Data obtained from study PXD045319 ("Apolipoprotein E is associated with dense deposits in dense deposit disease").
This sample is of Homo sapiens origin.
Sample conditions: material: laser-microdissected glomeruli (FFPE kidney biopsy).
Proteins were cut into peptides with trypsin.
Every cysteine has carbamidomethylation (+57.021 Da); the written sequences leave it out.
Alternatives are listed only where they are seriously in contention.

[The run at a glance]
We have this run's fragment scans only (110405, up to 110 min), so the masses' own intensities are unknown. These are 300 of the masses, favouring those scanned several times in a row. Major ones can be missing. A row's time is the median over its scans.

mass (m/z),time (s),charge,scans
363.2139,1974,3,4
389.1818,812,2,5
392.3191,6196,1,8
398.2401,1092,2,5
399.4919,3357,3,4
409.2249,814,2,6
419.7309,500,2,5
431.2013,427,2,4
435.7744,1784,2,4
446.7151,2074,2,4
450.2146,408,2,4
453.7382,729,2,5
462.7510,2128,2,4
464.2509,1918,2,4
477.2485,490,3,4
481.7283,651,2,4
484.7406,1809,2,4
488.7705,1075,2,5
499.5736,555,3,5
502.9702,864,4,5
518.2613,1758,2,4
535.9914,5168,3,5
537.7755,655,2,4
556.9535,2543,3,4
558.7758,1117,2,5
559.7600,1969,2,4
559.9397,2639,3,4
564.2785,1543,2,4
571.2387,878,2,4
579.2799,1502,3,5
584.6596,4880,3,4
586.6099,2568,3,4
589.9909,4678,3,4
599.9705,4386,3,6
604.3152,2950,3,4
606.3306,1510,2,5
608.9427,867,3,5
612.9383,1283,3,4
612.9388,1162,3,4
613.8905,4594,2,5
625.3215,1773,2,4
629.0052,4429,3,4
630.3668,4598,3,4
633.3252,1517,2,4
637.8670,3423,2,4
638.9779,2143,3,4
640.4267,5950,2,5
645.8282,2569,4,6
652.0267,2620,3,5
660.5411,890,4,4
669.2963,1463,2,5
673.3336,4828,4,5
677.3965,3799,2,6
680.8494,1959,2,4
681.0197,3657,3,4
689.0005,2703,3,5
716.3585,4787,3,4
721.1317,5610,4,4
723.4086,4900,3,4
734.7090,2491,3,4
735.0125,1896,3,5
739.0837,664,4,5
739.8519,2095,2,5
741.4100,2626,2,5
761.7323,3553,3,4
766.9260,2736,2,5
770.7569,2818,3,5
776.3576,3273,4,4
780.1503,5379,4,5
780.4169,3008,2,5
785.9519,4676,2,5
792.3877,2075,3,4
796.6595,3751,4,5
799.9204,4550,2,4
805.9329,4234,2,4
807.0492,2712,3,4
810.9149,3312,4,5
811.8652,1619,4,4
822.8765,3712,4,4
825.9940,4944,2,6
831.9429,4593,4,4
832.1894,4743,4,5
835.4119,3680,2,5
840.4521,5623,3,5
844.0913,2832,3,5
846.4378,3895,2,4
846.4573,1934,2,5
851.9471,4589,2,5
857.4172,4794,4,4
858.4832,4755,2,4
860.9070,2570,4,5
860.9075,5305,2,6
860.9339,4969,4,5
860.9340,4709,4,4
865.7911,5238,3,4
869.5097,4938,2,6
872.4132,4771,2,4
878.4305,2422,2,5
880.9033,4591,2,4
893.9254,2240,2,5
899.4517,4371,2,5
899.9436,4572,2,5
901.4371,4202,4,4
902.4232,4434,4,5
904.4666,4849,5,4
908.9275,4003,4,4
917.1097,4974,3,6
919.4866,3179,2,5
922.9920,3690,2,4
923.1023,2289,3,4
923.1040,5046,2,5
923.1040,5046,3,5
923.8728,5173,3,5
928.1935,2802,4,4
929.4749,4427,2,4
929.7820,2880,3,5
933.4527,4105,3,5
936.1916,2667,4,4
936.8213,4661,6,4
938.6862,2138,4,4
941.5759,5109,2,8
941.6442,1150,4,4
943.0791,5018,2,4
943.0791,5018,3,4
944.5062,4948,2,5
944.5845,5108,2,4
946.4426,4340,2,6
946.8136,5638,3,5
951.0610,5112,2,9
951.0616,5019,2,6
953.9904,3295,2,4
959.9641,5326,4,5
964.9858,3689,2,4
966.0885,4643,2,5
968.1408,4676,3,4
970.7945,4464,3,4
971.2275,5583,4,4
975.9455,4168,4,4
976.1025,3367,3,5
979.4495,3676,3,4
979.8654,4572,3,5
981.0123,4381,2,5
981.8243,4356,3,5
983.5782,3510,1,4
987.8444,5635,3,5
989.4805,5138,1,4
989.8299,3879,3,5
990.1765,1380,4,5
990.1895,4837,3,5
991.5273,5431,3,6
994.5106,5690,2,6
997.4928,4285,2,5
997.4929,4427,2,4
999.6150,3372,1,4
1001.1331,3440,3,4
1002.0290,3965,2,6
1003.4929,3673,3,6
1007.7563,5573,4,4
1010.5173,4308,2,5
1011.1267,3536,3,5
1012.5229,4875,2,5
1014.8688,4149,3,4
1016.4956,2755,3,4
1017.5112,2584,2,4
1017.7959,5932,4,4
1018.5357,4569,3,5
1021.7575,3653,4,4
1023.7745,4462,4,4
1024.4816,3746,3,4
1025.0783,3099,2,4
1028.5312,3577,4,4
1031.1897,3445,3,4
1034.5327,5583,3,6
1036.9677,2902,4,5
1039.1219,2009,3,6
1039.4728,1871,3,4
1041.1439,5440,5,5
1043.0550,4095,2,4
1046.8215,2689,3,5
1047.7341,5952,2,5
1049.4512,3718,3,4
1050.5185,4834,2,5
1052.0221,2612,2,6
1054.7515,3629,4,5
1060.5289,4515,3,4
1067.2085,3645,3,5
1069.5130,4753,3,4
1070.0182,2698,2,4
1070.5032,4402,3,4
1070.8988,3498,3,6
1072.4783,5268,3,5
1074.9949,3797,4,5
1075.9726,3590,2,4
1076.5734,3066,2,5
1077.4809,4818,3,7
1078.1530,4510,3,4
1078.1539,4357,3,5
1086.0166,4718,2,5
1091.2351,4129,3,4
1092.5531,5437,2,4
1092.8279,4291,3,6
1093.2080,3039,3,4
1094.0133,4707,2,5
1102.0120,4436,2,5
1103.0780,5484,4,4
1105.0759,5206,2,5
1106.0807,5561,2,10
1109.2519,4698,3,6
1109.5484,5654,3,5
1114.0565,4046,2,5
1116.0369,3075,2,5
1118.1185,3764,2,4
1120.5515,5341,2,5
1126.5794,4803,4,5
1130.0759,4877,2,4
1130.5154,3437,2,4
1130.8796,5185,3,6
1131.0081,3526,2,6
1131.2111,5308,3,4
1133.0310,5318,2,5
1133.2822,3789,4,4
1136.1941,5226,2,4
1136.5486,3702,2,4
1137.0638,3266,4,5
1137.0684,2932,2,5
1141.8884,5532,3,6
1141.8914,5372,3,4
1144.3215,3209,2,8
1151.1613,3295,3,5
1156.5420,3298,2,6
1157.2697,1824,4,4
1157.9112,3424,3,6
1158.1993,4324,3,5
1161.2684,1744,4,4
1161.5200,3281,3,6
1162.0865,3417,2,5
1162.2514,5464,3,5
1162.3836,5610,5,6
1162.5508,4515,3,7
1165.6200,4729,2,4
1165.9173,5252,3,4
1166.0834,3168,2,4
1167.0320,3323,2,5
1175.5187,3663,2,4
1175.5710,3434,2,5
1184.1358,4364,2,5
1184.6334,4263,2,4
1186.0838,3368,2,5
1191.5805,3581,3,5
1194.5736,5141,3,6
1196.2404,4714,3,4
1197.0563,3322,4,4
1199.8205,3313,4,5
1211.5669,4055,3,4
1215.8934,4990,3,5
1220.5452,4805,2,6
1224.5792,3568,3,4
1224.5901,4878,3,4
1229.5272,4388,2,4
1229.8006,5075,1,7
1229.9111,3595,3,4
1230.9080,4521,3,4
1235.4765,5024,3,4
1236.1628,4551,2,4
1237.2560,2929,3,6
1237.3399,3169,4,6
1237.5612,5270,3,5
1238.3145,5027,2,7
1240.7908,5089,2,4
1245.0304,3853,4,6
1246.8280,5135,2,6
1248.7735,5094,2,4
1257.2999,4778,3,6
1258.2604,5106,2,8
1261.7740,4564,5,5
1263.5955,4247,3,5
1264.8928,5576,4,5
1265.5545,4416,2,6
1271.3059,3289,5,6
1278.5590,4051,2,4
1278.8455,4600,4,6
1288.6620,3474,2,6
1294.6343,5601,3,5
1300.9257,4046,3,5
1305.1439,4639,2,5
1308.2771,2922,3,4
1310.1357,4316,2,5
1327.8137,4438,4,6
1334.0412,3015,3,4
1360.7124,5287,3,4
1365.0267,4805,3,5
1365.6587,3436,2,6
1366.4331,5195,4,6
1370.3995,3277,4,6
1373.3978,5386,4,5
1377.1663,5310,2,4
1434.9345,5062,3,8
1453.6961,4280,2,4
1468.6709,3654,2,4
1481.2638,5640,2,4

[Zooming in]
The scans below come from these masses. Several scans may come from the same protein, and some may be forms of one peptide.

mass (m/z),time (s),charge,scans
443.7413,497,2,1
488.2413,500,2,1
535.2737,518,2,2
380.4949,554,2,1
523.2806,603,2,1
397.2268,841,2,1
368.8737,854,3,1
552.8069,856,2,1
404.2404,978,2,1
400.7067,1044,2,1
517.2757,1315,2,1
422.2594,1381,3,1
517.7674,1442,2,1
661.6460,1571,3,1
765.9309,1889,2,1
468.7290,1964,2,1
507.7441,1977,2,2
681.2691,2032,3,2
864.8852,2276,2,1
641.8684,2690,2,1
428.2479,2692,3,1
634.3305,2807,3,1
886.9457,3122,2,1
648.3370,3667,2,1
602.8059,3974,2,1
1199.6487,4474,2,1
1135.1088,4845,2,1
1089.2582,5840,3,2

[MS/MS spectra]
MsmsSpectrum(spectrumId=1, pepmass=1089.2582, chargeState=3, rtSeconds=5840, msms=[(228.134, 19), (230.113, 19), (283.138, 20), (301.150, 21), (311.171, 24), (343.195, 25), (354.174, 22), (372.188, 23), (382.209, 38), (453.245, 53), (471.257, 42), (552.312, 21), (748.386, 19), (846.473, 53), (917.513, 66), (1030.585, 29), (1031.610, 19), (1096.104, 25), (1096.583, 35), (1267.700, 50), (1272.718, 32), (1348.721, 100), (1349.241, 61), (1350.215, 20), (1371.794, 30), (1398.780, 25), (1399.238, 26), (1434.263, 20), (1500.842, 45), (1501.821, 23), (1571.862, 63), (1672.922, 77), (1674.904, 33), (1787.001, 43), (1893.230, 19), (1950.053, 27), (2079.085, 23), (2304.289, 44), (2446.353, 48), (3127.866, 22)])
Fragment annotation:
1348.721	y25++
1672.922	y16
917.513	y9
1571.862	y15
846.473	y8
453.245	b6-H2O
2446.353	y23
1500.842	y14
2304.289	y21
471.257	b6
382.209	b5-H2O
1272.718	y12
1371.794	y13
1030.585	y10
1096.104	y20++
311.171	b4-H2O
301.150	int. GATA
552.312	b7-H2O
230.113	int. GAT
228.134	b3
Candidate: VGATAAVYSAAILEYLTAEVLELAGNASK[Methyl]DLK
Assignment confidence: 0.30
Competing matches: VGATAAVYSAAILEYLTAEVLELAGNASKD[Methyl]LK (prob. 0.05)
These differ only in where the modification sits.
From: Histone H2A.Z (H2AZ1, P0C0S5) (or a close relative), if the peptide is right

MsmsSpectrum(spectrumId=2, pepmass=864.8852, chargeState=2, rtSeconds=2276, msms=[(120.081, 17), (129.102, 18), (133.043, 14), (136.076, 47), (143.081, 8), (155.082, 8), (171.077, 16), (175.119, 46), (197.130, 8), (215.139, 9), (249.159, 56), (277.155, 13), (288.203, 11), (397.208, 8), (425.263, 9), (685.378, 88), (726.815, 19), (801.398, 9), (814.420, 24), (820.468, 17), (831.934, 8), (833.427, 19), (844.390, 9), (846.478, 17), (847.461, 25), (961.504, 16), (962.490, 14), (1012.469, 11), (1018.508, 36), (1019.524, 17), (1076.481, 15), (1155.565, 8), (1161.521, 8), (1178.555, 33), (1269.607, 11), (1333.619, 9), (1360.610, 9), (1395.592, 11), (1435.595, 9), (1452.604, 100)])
Fragment annotation:
1452.604	y12
685.378	y5
249.159	a2
136.076	imm. Y
175.119	y1
1018.508	y8
1178.555	y9
814.420	y6
726.815	y12++
120.081	imm. F
133.043	imm. C(cam)
277.155	b2
288.203	y2
1395.592	y11
1435.595	y12-NH3
425.263	y3
1161.521	y9-NH3
Candidate: YIGGCCGFEPYHIR
Assignment confidence: 0.99
From: Betaine--homocysteine S-methyltransferase 1 (BHMT, Q93088) (or a close relative)

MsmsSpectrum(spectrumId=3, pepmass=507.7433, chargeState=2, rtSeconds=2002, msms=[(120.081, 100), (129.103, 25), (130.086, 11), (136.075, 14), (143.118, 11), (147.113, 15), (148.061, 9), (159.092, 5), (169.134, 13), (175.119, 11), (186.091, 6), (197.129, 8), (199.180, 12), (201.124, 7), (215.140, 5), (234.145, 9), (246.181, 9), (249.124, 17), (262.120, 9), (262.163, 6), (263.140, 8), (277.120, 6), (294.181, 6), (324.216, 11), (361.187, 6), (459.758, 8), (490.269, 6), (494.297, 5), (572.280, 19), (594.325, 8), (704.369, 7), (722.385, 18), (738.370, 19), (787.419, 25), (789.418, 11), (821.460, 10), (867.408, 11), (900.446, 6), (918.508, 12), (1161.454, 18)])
Fragment annotation:
120.081	imm. F
129.103	y1-H2O
738.370	y6
249.124	a2
147.113	y1
867.408	y7
130.086	y1-NH3
234.145	y2
277.120	b2
494.297	y4
Candidate: FEEDFISK
Assignment confidence: 0.99
From: Sorting nexin-18 (SNX18, Q96RF0)

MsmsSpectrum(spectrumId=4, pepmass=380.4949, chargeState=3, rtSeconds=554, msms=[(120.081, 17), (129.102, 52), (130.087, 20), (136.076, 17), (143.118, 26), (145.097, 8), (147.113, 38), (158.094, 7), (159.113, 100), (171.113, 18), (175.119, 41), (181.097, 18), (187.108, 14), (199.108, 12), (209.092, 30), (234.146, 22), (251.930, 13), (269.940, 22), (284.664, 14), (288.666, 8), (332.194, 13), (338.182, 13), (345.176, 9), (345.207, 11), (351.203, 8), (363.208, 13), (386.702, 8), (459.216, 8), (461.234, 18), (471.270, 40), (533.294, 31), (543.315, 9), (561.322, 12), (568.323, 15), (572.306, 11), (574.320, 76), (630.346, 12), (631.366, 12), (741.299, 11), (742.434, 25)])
Fragment annotation:
175.119	y1
120.081	imm. F
136.076	imm. Y
338.182	y2
741.299	y5
158.094	y1-NH3
Candidate: NFHENCYR
Assignment confidence: 0.90
From: Filamin-binding LIM protein 1 (FBLIM1, Q8WUP2)

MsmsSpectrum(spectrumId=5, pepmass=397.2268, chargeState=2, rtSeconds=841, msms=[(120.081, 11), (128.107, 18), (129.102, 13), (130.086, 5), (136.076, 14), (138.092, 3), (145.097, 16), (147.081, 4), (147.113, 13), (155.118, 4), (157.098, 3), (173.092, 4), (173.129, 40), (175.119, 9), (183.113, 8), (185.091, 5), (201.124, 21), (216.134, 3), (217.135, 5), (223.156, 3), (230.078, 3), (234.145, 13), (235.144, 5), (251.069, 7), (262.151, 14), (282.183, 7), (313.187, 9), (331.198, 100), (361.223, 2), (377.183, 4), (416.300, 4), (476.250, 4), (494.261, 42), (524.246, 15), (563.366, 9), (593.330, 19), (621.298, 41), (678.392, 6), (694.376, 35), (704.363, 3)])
Fragment annotation:
331.198	y3
494.261	y4
173.129	a2
694.376	y6
201.124	b2
593.330	y5
136.076	imm. Y
129.102	y1-H2O
234.145	y2
147.113	y1
313.187	y3-H2O
183.113	b2-H2O
282.183	b3-H2O
130.086	y1-NH3
185.091	int. PS
476.250	y4-H2O
216.134	y2-H2O
157.098	int. PS-CO
Candidate: VTVYPSK
Assignment confidence: 0.99
From: HLA class II histocompatibility antigen, DRB1 beta chain (HLA-DRB1, P01911) (or a close relative)

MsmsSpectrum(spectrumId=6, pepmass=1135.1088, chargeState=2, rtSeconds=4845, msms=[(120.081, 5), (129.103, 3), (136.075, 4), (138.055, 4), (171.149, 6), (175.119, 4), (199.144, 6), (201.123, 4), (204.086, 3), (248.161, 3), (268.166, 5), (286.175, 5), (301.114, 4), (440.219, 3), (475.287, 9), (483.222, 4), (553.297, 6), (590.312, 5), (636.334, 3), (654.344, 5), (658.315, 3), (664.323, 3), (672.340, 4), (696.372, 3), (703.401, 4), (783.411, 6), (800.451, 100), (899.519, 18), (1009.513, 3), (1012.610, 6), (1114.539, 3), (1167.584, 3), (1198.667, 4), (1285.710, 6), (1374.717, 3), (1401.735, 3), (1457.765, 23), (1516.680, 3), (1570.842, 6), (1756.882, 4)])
Fragment annotation:
800.451	y7
1457.765	y13
899.519	y8
475.287	y4
1285.710	y11
553.297	b6-NH3
1570.842	y14
783.411	y7-NH3
199.144	b2
1012.610	y9
171.149	a2
286.175	b3
654.344	int. PLDNLT
268.166	b3-H2O
590.312	y5
301.114	int. NGE
201.123	int. SL
1198.667	y10
703.401	y6
1756.882	y16
129.103	y1-H2O
248.161	y2
Candidate: VVSLNGELGDSWIVPLDNLTK
Assignment confidence: 0.99
From: Podocalyxin (PODXL, O00592)

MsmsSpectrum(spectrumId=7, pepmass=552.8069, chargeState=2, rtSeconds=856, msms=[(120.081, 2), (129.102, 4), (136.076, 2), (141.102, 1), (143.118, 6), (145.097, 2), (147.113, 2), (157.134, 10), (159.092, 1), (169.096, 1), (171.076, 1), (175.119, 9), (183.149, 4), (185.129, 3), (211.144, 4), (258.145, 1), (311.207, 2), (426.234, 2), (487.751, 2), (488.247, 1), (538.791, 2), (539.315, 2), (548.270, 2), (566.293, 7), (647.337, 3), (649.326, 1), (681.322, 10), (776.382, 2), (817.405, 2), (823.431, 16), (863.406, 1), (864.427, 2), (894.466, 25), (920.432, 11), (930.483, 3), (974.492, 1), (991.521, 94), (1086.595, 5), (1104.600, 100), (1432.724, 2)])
Fragment annotation:
1104.600	prec
991.521	y8
894.466	y7
823.431	y6
681.322	y5
175.119	y1
566.293	y4
211.144	b2
183.149	a2
539.315	b5
311.207	int. PAK[Methyl]
136.076	imm. Y
426.234	int. PAK[Methyl]D
487.751	y8-NH3++
258.145	int. K[Methyl]D
974.492	y8-NH3
169.096	int. PA
141.102	int. PA-CO
Candidate: LPAK[Methyl]DVYER
Assignment confidence: 0.90
From: Podocalyxin (PODXL, O00592)

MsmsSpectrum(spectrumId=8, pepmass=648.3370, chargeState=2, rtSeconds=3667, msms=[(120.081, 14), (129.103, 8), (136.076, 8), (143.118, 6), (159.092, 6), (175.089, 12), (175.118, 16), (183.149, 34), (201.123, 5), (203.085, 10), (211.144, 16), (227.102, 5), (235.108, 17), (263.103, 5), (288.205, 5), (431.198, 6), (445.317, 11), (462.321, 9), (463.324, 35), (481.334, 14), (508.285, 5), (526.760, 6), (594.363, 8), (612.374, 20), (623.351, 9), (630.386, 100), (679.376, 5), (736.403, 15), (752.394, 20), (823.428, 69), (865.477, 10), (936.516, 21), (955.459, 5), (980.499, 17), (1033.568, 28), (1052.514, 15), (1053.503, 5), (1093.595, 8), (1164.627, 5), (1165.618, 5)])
Fragment annotation:
752.394	y6
980.499	y8
175.118	y1
175.089	a2
203.085	b2
865.477	y7
623.351	y5
136.076	imm. Y
1093.595	y9
431.198	b4
1164.627	y10
Candidate: MALDIEIATYR
Assignment confidence: 0.90
From: Vimentin (VIM, P08670) (or a close relative)

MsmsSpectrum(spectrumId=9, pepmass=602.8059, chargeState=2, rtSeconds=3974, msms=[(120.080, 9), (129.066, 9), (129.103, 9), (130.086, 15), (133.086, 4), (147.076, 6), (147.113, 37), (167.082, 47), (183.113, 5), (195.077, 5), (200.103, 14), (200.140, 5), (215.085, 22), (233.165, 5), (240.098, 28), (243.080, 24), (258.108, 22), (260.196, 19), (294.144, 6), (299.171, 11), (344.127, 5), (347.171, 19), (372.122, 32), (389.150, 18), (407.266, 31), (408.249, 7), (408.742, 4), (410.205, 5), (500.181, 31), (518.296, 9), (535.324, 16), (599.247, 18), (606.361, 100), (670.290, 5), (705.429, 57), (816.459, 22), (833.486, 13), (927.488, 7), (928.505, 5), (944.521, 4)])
Fragment annotation:
606.361	y5
705.429	y6
147.113	y1
372.122	b3
500.181	b4
407.266	y3
240.098	int. EQ-H2O
243.080	b2
816.459	y7-NH3
215.085	a2
258.108	int. EQ
347.171	int. AQF
260.196	y2
599.247	b5
389.150	int. MEQ
535.324	y4
130.086	y1-NH3
200.103	int. AQ
833.486	y7
299.171	int. QVA
518.296	y4-NH3
129.103	y1-H2O
120.080	imm. F
344.127	a3
670.290	b6
944.521	y8-H2O
Candidate: [Gln->pyro-Glu]-QMEQVAQFLK
Assignment confidence: 0.99
From: Transgelin (TAGLN, Q01995)

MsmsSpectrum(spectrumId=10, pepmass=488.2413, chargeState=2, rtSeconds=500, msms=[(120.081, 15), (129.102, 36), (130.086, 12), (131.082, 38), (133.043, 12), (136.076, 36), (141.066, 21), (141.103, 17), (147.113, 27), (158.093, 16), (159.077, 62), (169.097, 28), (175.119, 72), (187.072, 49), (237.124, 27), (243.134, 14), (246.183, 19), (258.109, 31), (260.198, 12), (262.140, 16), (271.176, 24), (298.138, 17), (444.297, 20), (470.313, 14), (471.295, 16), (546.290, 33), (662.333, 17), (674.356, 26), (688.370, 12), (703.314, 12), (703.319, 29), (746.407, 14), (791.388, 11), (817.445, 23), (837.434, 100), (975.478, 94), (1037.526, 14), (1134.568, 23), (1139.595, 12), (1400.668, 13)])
Fragment annotation:
975.478	prec
159.077	a2
187.072	b2
129.102	y1-H2O
147.113	y1
262.140	y2
130.086	y1-NH3
688.370	y6
Candidate: ADTNQLADK
Assignment confidence: 0.99
From: Trans-Golgi network integral membrane protein 2 (TGOLN2, O43493)

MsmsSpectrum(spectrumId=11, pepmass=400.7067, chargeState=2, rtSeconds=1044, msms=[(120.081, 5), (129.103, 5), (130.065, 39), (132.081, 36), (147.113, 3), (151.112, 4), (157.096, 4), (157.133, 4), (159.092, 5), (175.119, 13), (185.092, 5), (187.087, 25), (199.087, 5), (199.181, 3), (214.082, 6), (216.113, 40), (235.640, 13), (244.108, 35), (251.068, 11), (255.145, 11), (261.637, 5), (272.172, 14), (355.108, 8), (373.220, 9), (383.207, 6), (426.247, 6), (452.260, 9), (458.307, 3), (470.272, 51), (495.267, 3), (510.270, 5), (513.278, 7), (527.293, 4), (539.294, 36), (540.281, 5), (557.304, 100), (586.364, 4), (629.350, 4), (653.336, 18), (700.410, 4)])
Fragment annotation:
557.304	y5
470.272	y4
216.113	a2
539.294	y5-H2O
244.108	b2
272.172	y2
235.640	y4++
175.119	y1
255.145	y2-NH3
452.260	y4-H2O
373.220	y3
540.281	y5-NH3
159.092	imm. W
185.092	int. SP
157.096	int. SP-CO
Candidate: GWSPTPR
Assignment confidence: 0.99
From: Complement factor H (CFH, P08603) (or a close relative)

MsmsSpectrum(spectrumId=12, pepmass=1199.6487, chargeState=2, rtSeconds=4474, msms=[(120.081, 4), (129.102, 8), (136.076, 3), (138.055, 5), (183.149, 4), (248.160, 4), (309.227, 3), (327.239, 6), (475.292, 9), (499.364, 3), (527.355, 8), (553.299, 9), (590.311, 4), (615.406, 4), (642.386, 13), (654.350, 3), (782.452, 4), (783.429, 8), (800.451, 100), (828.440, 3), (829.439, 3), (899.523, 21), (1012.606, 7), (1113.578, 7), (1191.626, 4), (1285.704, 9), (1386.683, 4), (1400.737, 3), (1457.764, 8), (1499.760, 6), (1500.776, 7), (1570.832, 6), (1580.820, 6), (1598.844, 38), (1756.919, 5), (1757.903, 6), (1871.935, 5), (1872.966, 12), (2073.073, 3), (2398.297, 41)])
Relative to scan 6, this peptide measures about 129.08 Da heavier. Shared peaks include scan 6's y5, y7, y8, y9, y11, y13, y14 and y16.
Fragment annotation:
800.451	y7
2398.297	prec
1598.844	b15
899.523	y8
642.386	b6
1285.704	y11
475.292	y4
553.299	int. PLDNL
1457.764	y13
783.429	y7-NH3
527.355	b5
129.102	y1-H2O
1012.606	y9
1500.776	b14 isotope
1113.578	b11
1580.820	b15-H2O
1570.832	y14
327.239	b3
1499.760	b14
1871.935	y17
1756.919	y16
248.160	y2
590.311	y5
1386.683	b13
782.452	y7-H2O
829.439	b8 isotope
828.440	b8
654.350	int. PLDNLT
499.364	a5
1400.737	y12
309.227	b3-H2O
Candidate: KVVSLN[Deamidated]GELGDSWIVPLDNLTK
Assignment confidence: 0.99
From: Podocalyxin (PODXL, O00592)

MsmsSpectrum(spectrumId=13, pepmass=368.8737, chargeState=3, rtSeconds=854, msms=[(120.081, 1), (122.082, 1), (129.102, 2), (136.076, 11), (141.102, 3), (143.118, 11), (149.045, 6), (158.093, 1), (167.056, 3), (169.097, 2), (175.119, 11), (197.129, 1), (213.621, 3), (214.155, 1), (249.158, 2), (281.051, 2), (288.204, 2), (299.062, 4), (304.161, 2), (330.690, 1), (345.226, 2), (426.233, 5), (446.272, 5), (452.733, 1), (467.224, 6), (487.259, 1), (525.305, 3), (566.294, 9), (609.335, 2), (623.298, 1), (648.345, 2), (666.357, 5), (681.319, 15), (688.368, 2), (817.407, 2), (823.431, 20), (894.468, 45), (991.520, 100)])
Same neutral mass as scan 7, at another charge and at about the same time. Shared peaks include scan 7's y1, y4, y5, y6, y7 and y8.
Fragment annotation:
991.520	y8
894.468	y7
823.431	y6
681.319	y5
175.119	y1
136.076	imm. Y
566.294	y4
467.224	y3
426.233	int. PAK[Methyl]D
141.102	int. PA-CO
525.305	int. PAK[Methyl]DV
304.161	y2
169.097	int. PA
688.368	int. PAK[Methyl]DVY
158.093	y1-NH3
214.155	int. AK[Methyl]
487.259	y8-H2O++
Candidate: LPAK[Methyl]DVYER
Assignment confidence: 0.90
From: Podocalyxin (PODXL, O00592)

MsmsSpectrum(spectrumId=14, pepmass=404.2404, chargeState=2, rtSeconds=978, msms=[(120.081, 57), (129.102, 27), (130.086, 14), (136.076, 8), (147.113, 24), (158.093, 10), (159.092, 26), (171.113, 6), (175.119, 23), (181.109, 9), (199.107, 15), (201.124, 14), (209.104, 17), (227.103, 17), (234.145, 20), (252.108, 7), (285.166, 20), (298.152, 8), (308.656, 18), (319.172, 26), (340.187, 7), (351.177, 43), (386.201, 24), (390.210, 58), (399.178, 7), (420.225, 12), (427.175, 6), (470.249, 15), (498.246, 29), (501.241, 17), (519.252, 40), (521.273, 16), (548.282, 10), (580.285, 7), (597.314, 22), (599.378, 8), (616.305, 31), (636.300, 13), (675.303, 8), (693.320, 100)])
Fragment annotation:
129.102	y1-H2O
147.113	y1
209.104	b2
130.086	y1-NH3
548.282	b5
181.109	a2
599.378	y5
Candidate: HAPELLK
Assignment confidence: 0.90
From: Microtubule-associated protein tau (MAPT, P10636)
Likely also present: VNHFVPEAGSR/3 at m/z 404.88, with y1 175.119, y3 319.172, b3 351.177, y4 390.210, b4 498.246, y5 519.252, b5 597.314, y6 616.305

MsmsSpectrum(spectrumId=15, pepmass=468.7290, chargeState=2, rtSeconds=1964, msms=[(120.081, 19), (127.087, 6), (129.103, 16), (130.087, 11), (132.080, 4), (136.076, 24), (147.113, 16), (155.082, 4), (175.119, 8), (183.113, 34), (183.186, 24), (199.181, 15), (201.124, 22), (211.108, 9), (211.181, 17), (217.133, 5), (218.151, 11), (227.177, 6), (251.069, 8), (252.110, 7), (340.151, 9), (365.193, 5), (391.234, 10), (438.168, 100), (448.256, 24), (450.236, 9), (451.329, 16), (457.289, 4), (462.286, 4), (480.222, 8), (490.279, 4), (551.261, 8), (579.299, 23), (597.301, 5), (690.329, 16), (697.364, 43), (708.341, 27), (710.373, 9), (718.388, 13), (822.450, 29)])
Fragment annotation:
708.341	y6
448.256	y4
579.299	y5
201.124	a2
120.081	imm. F
690.329	y6-H2O
129.103	y1-H2O
147.113	y1
130.087	y1-NH3
391.234	y3
340.151	b3-H2O
211.108	b2-H2O
Candidate: EVEMGPFK
Assignment confidence: 0.99
From: Cullin-associated NEDD8-dissociated protein 1 (CAND1, Q86VP6) (or a close relative)

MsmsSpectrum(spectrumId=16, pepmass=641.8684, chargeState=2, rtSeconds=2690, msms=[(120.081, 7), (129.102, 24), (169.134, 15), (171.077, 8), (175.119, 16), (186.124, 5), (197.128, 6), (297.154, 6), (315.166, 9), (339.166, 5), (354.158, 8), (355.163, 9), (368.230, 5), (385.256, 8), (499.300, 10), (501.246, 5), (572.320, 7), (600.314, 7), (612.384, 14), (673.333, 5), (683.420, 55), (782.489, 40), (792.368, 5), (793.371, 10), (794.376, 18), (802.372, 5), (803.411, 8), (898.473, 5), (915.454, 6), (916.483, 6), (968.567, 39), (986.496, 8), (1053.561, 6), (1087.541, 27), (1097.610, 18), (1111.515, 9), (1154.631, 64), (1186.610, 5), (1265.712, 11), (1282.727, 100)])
Fragment annotation:
1282.727	prec
1154.631	y10
683.420	y6
782.489	y7
968.567	y8
1097.610	y9
175.119	y1
612.384	y5
499.300	y4
315.166	b3
385.256	y3
600.314	b5
572.320	a5
297.154	b3-H2O
898.473	b8
186.124	b2
501.246	b4
368.230	y3-NH3
Candidate: KGEWVALNPLR
Assignment confidence: 0.99
From: Complement factor H (CFH, P08603)

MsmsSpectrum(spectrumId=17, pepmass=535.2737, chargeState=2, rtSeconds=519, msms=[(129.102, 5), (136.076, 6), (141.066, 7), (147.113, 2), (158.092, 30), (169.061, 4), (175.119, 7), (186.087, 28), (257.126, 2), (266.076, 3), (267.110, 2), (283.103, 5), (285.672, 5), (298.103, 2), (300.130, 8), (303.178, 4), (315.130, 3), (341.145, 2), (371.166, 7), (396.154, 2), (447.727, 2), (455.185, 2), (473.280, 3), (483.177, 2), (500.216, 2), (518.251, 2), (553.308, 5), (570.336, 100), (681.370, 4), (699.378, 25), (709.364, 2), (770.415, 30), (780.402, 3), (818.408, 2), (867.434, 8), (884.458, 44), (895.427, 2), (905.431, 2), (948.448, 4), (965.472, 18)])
Fragment annotation:
570.336	y5
884.458	y8
158.092	a2
770.415	y7
186.087	b2
699.378	y6
867.434	y8-NH3
300.130	b3
371.166	b4
175.119	y1
553.308	y5-NH3
283.103	b3-NH3
285.672	y5++
169.061	b2-NH3
681.370	y6-H2O
303.178	y2
315.130	int. NAE
473.280	y4
257.126	int. ANA
895.427	b9
Candidate: NANAEPAVQR
Assignment confidence: 0.99
From: CD99 antigen (CD99, P14209)

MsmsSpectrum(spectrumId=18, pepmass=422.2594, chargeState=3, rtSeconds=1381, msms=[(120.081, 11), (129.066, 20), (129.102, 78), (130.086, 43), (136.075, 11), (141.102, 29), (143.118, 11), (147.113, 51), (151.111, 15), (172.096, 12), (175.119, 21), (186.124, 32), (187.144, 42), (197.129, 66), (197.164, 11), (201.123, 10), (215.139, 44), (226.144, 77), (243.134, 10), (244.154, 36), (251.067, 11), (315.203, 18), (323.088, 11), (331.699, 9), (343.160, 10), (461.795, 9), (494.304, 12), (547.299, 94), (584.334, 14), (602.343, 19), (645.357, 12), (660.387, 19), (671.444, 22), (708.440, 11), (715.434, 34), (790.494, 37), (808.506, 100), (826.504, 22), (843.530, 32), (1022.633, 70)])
Fragment annotation:
808.506	y7
129.102	y1-H2O
1022.633	y9
147.113	y1
215.139	a2
130.086	y1-NH3
790.494	y7-H2O
671.444	y6
315.203	y3
243.134	b2
201.123	y2-NH3
Candidate: EITIHTK[Methyl]LPAK
Assignment confidence: 0.85
From: Podocalyxin (PODXL, O00592)

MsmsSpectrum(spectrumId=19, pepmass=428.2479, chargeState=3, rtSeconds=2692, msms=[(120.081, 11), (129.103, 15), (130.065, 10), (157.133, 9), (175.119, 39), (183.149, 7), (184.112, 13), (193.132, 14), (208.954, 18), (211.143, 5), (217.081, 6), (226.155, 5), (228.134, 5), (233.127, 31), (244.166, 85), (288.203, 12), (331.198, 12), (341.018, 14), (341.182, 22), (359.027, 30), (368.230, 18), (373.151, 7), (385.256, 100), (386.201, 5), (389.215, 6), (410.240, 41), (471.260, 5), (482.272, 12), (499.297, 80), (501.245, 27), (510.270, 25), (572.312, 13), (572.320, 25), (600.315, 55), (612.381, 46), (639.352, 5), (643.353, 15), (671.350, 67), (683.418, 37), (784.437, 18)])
Same neutral mass as scan 16, in a different charge state and at about the same time. Recurring here: that scan's b4, b5, y1, y3, y4, y5 and y6.
Fragment annotation:
385.256	y3
499.297	y4
671.350	b6
600.315	b5
612.381	y5
175.119	y1
683.418	y6
501.245	b4
572.320	a5
784.437	b7
368.230	y3-NH3
643.353	a6
193.132	y3++
482.272	y4-NH3
288.203	y2
373.151	int. GEW
183.149	int. PL-CO
228.134	int. LN
211.143	int. PL
Candidate: KGEWVALNPLR
Assignment confidence: 0.99
From: Complement factor H (CFH, P08603)

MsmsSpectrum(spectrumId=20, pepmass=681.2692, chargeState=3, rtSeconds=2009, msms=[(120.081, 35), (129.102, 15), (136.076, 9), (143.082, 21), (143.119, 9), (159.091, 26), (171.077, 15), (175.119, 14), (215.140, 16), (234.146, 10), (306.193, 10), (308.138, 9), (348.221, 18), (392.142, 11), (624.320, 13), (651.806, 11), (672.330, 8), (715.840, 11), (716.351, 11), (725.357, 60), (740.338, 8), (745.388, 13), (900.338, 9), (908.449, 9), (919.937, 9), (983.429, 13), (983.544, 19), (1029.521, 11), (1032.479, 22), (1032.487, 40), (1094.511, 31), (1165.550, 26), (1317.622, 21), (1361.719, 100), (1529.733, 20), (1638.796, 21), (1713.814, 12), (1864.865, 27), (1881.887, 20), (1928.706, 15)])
Fragment annotation:
120.081	imm. F
159.091	imm. W
215.140	a2
129.102	y1-H2O
1928.706	y16
624.320	y5
234.146	y2
900.338	y15++
Candidate: IEGDEEMHCSDDGFWSK
Assignment confidence: 0.90
From: Complement factor H (CFH, P08603)

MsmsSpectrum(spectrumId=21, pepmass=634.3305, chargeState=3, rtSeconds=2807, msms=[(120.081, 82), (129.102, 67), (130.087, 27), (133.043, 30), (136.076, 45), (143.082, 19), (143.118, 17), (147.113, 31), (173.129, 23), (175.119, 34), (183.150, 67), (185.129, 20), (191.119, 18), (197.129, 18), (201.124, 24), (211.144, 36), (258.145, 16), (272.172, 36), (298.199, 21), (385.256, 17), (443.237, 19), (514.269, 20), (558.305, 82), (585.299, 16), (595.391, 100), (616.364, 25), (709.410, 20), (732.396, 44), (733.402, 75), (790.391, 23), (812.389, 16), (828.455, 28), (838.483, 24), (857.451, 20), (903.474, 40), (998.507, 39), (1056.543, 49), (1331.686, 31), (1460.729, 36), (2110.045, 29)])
Fragment annotation:
595.391	y5
120.081	imm. F
903.474	b8
998.507	y8
272.172	y2
175.119	y1
133.043	imm. C(cam)
838.483	y7
790.391	b7
298.199	y5++
443.237	b8-H2O++
385.256	y3
Candidate: KFAPVCSICENPIIPR
Assignment confidence: 0.90
From: Filamin-binding LIM protein 1 (FBLIM1, Q8WUP2)

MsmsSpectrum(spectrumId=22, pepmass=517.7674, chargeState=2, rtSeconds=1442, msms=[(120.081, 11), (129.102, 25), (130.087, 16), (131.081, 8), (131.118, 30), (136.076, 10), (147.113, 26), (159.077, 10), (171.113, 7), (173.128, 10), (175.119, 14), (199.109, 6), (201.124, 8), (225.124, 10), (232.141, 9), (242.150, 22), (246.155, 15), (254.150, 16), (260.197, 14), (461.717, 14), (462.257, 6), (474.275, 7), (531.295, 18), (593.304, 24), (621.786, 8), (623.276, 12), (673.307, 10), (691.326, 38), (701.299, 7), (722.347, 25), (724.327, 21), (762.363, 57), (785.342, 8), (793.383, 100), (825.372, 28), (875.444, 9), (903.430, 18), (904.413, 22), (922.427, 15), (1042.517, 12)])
Fragment annotation:
793.383	y7
722.347	y6
593.304	y5
904.413	y8-NH3
242.150	b2
903.430	y8-H2O
246.155	y2
175.119	y1
120.081	imm. F
225.124	b2-NH3
Candidate: LQAEAFQ[Deamidated]AR
Assignment confidence: 0.95
From: Apolipoprotein E (APOE, P02649)

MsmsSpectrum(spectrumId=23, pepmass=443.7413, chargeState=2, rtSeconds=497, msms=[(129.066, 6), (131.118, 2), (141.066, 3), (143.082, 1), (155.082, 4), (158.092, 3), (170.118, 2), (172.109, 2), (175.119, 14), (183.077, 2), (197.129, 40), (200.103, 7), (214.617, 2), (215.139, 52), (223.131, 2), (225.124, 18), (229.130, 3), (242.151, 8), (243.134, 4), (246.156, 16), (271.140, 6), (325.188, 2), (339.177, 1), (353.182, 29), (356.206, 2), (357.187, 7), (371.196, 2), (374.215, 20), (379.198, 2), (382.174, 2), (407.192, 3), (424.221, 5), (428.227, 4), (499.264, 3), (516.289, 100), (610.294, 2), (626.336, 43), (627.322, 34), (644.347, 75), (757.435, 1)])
Fragment annotation:
516.289	y5
644.347	y6
215.139	a2
627.322	y6-NH3
353.182	b3-H2O
374.215	y3
225.124	b2-H2O
246.156	y2
175.119	y1
242.151	int. LQ
200.103	int. QA
357.187	y3-NH3
271.140	int. QAA
424.221	b4-H2O
428.227	y4-NH3
243.134	b2
158.092	y1-NH3
229.130	y2-NH3
499.264	y5-NH3
371.196	b3
356.206	y3-H2O
214.617	y4-NH3++
223.131	y4++
172.109	int. QA-CO
143.082	int. AA
757.435	y7
Candidate: ELQAAQAR
Assignment confidence: 0.99
From: Apolipoprotein E (APOE, P02649) (or a close relative)

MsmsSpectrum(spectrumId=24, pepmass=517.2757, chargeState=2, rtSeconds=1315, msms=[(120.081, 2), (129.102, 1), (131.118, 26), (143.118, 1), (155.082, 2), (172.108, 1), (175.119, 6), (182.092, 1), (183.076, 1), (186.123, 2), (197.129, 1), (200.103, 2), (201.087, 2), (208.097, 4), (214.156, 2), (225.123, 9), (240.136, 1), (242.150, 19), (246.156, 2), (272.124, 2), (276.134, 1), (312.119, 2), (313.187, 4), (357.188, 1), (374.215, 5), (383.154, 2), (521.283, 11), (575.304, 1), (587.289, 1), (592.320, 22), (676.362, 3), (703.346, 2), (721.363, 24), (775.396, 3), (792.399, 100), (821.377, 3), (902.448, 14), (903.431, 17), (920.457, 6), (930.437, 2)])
Relative to scan 22, this peptide measures about 0.98 Da lighter. Recurring here: that scan's b2, y1 and y2. Shifted by that mass: scan 22's y5 to 592.320, y6 to 721.363, y7 to 792.399.
Fragment annotation:
792.399	y7
721.363	y6
592.320	y5
242.150	b2
903.431	y8-NH3
902.448	y8-H2O
521.283	y4
225.123	b2-NH3
920.457	y8
175.119	y1
374.215	y3
313.187	b3
246.156	y2
703.346	y6-H2O
201.087	int. AE
200.103	int. QA
214.156	a2
272.124	int. AEA
120.081	imm. F
357.188	y3-NH3
183.076	int. AE-H2O
172.108	int. QA-CO
276.134	int. FQ
Candidate: LQAEAFQAR
Assignment confidence: 0.99
From: Apolipoprotein E (APOE, P02649)

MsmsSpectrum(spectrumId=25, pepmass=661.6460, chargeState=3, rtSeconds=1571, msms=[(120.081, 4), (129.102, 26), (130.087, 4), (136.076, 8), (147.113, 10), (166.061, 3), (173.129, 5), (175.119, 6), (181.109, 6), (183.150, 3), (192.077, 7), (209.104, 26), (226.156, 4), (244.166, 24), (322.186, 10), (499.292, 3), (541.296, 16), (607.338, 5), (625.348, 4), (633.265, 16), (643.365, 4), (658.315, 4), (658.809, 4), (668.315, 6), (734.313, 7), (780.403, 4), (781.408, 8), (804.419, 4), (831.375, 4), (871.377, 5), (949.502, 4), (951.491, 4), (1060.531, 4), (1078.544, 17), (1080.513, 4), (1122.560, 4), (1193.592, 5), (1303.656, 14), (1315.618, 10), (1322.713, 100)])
Fragment annotation:
209.104	b2
129.102	y1-H2O
633.265	y5
1315.618	y11
147.113	y1
322.186	b3
136.076	imm. Y
734.313	y6
181.109	a2
668.315	b6
871.377	y7
130.087	y1-NH3
949.502	b9
831.375	y14++
658.315	y11++
Candidate: AHLMSQPLAYHTPDCNK
Assignment confidence: 0.99
From: Betaine--homocysteine S-methyltransferase 1 (BHMT, Q93088)

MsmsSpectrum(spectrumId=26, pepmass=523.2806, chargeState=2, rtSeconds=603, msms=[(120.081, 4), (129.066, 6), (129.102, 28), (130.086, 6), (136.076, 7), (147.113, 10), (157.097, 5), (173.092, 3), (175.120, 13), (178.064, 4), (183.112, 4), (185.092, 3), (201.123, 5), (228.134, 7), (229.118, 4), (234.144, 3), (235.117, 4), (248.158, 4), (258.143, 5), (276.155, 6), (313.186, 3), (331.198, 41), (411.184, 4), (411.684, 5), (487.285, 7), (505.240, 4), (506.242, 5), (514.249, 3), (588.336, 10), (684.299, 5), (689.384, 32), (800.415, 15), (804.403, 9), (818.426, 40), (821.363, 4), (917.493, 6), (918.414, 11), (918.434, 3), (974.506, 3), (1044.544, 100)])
Fragment annotation:
818.426	y7
689.384	y6
129.102	y1-H2O
800.415	y7-H2O
147.113	y1
228.134	b2
917.493	y8
130.086	y1-NH3
229.118	y4-NH3++
Candidate: QVEKSTEPK
Assignment confidence: 0.90
Competing matches: QVEKSTPEK (prob. 0.10)
The peaks leave doubt about the order of one residue pair.
From: Centrosome and spindle pole-associated protein 1 (CSPP1, Q1MSJ5)

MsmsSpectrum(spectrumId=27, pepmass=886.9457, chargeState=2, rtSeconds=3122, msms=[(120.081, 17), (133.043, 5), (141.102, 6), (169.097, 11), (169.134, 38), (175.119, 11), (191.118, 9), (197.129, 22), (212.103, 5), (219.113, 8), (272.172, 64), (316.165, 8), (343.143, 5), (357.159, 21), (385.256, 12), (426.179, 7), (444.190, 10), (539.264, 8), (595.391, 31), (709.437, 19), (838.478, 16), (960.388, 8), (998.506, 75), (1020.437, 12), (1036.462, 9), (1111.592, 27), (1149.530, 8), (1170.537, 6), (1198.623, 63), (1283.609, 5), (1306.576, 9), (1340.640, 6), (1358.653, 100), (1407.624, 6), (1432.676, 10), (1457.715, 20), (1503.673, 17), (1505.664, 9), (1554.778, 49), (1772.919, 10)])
Against scan 21, this peptide measures about 128.09 Da lighter. The peaks in common include scan 21's y1, y2, y3, y5, y7 and y8.
Fragment annotation:
1358.653	y11
998.506	y8
272.172	y2
1198.623	y10
1554.778	y13
169.134	int. PV-CO
595.391	y5
1111.592	y9
197.129	int. PV
357.159	int. PVC
1457.715	y12
709.437	y6
120.081	imm. F
838.478	y7
385.256	y3
169.097	int. AP
175.119	y1
444.190	int. PVCS
191.118	a2
316.165	b3
219.113	b2
141.102	int. AP-CO
1340.640	y11-H2O
212.103	int. NP
133.043	imm. C(cam)
Candidate: FAPVCSICENPIIPR
Assignment confidence: 0.99
From: Filamin-binding LIM protein 1 (FBLIM1, Q8WUP2)

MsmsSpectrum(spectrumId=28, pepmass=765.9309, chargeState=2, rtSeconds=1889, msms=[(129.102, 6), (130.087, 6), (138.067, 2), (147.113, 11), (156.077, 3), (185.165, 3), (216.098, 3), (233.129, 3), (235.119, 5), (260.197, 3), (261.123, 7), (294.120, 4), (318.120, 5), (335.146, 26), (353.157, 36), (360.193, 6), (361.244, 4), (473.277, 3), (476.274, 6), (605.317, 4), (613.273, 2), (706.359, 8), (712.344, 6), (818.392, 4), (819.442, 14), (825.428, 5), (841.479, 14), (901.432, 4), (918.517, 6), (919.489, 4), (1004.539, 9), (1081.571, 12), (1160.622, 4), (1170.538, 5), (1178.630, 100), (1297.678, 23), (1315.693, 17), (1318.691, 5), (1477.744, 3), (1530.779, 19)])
Fragment annotation:
841.479	y8
147.113	y1
1004.539	y9
129.102	y1-H2O
130.087	y1-NH3
1318.691	y12
185.165	a2
Candidate: LVNSLYPDGSK[Methyl]PVK
Assignment confidence: 0.25
Competing matches: LVNSLYPD[Methyl]GSKPVK (prob. 0.05)
These differ only in where the modification sits.
From: Transgelin (TAGLN, Q01995), if the peptide is right

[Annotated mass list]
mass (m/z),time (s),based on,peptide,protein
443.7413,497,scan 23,ELQAAQAR,APOE (or a close relative)
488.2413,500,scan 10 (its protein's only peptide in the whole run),ADTNQLADK,TGOLN2 (rests on one peptide)
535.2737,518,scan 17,NANAEPAVQR,CD99
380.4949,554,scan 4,NFHENCYR,FBLIM1
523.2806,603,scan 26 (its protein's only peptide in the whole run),QVEKSTEPK,CSPP1 (rests on one peptide)
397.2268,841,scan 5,VTVYPSK,HLA-DRB1 (or a close relative)
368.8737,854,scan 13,LPAK[Methyl]DVYER,PODXL
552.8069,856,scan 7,LPAK[Methyl]DVYER,PODXL
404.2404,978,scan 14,HAPELLK,MAPT
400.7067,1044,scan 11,GWSPTPR,CFH (or a close relative)
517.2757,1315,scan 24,LQAEAFQAR,APOE
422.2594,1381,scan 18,EITIHTK[Methyl]LPAK,PODXL
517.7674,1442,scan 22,LQAEAFQ[Deamidated]AR,APOE
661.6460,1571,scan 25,AHLMSQPLAYHTPDCNK,BHMT
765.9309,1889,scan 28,LVNSLYPDGSK[Methyl]PVK (only a guess),"TAGLN, if the peptide is right"
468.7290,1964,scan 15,EVEMGPFK,CAND1 (or a close relative)
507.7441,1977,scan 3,FEEDFISK,SNX18
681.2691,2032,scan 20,IEGDEEMHCSDDGFWSK,CFH
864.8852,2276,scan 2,YIGGCCGFEPYHIR,BHMT (or a close relative)
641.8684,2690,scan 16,KGEWVALNPLR,CFH
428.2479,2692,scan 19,KGEWVALNPLR,CFH
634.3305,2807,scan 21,KFAPVCSICENPIIPR,FBLIM1
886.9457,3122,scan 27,FAPVCSICENPIIPR,FBLIM1
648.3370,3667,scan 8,MALDIEIATYR,VIM (or a close relative)
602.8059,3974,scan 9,[Gln->pyro-Glu]-QMEQVAQFLK,TAGLN
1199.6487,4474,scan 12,KVVSLN[Deamidated]GELGDSWIVPLDNLTK,PODXL
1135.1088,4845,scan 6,VVSLNGELGDSWIVPLDNLTK,PODXL
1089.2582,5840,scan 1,VGATAAVYSAAILEYLTAEVLELAGNASK[Methyl]DLK (only a guess),"H2AZ1 (or a close relative), if the peptide is right"

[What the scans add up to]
- Scans 2 and 25: 2 peptides of Betaine--homocysteine S-methyltransferase 1 (BHMT, Q93088). These scans cover residues 242-258 and 295-308 of its 406 residues. 1 of the peptides could also come from a close relative.
- Scans 4, 21 and 27: 3 peptides of Filamin-binding LIM protein 1 (FBLIM1, Q8WUP2). These scans cover residues 298-313 and 327-334 of its 373 residues.
- Scans 6, 7, 12, 13 and 18: 4 peptides of Podocalyxin (PODXL, O00592). These scans cover residues 412-427 and 526-547 of its 558 residues.
- Scans 11, 16, 19 and 20: 3 peptides of Complement factor H (CFH, P08603). These scans cover residues 68-78, 184-200 and 435-441 of its 1231 residues. 1 of the peptides could also come from a close relative.
- Scans 22, 23 and 24: 2 peptides of Apolipoprotein E (APOE, P02649). These scans cover residues 114-121 and 270-278 of its 317 residues. 1 of the peptides could also come from a close relative.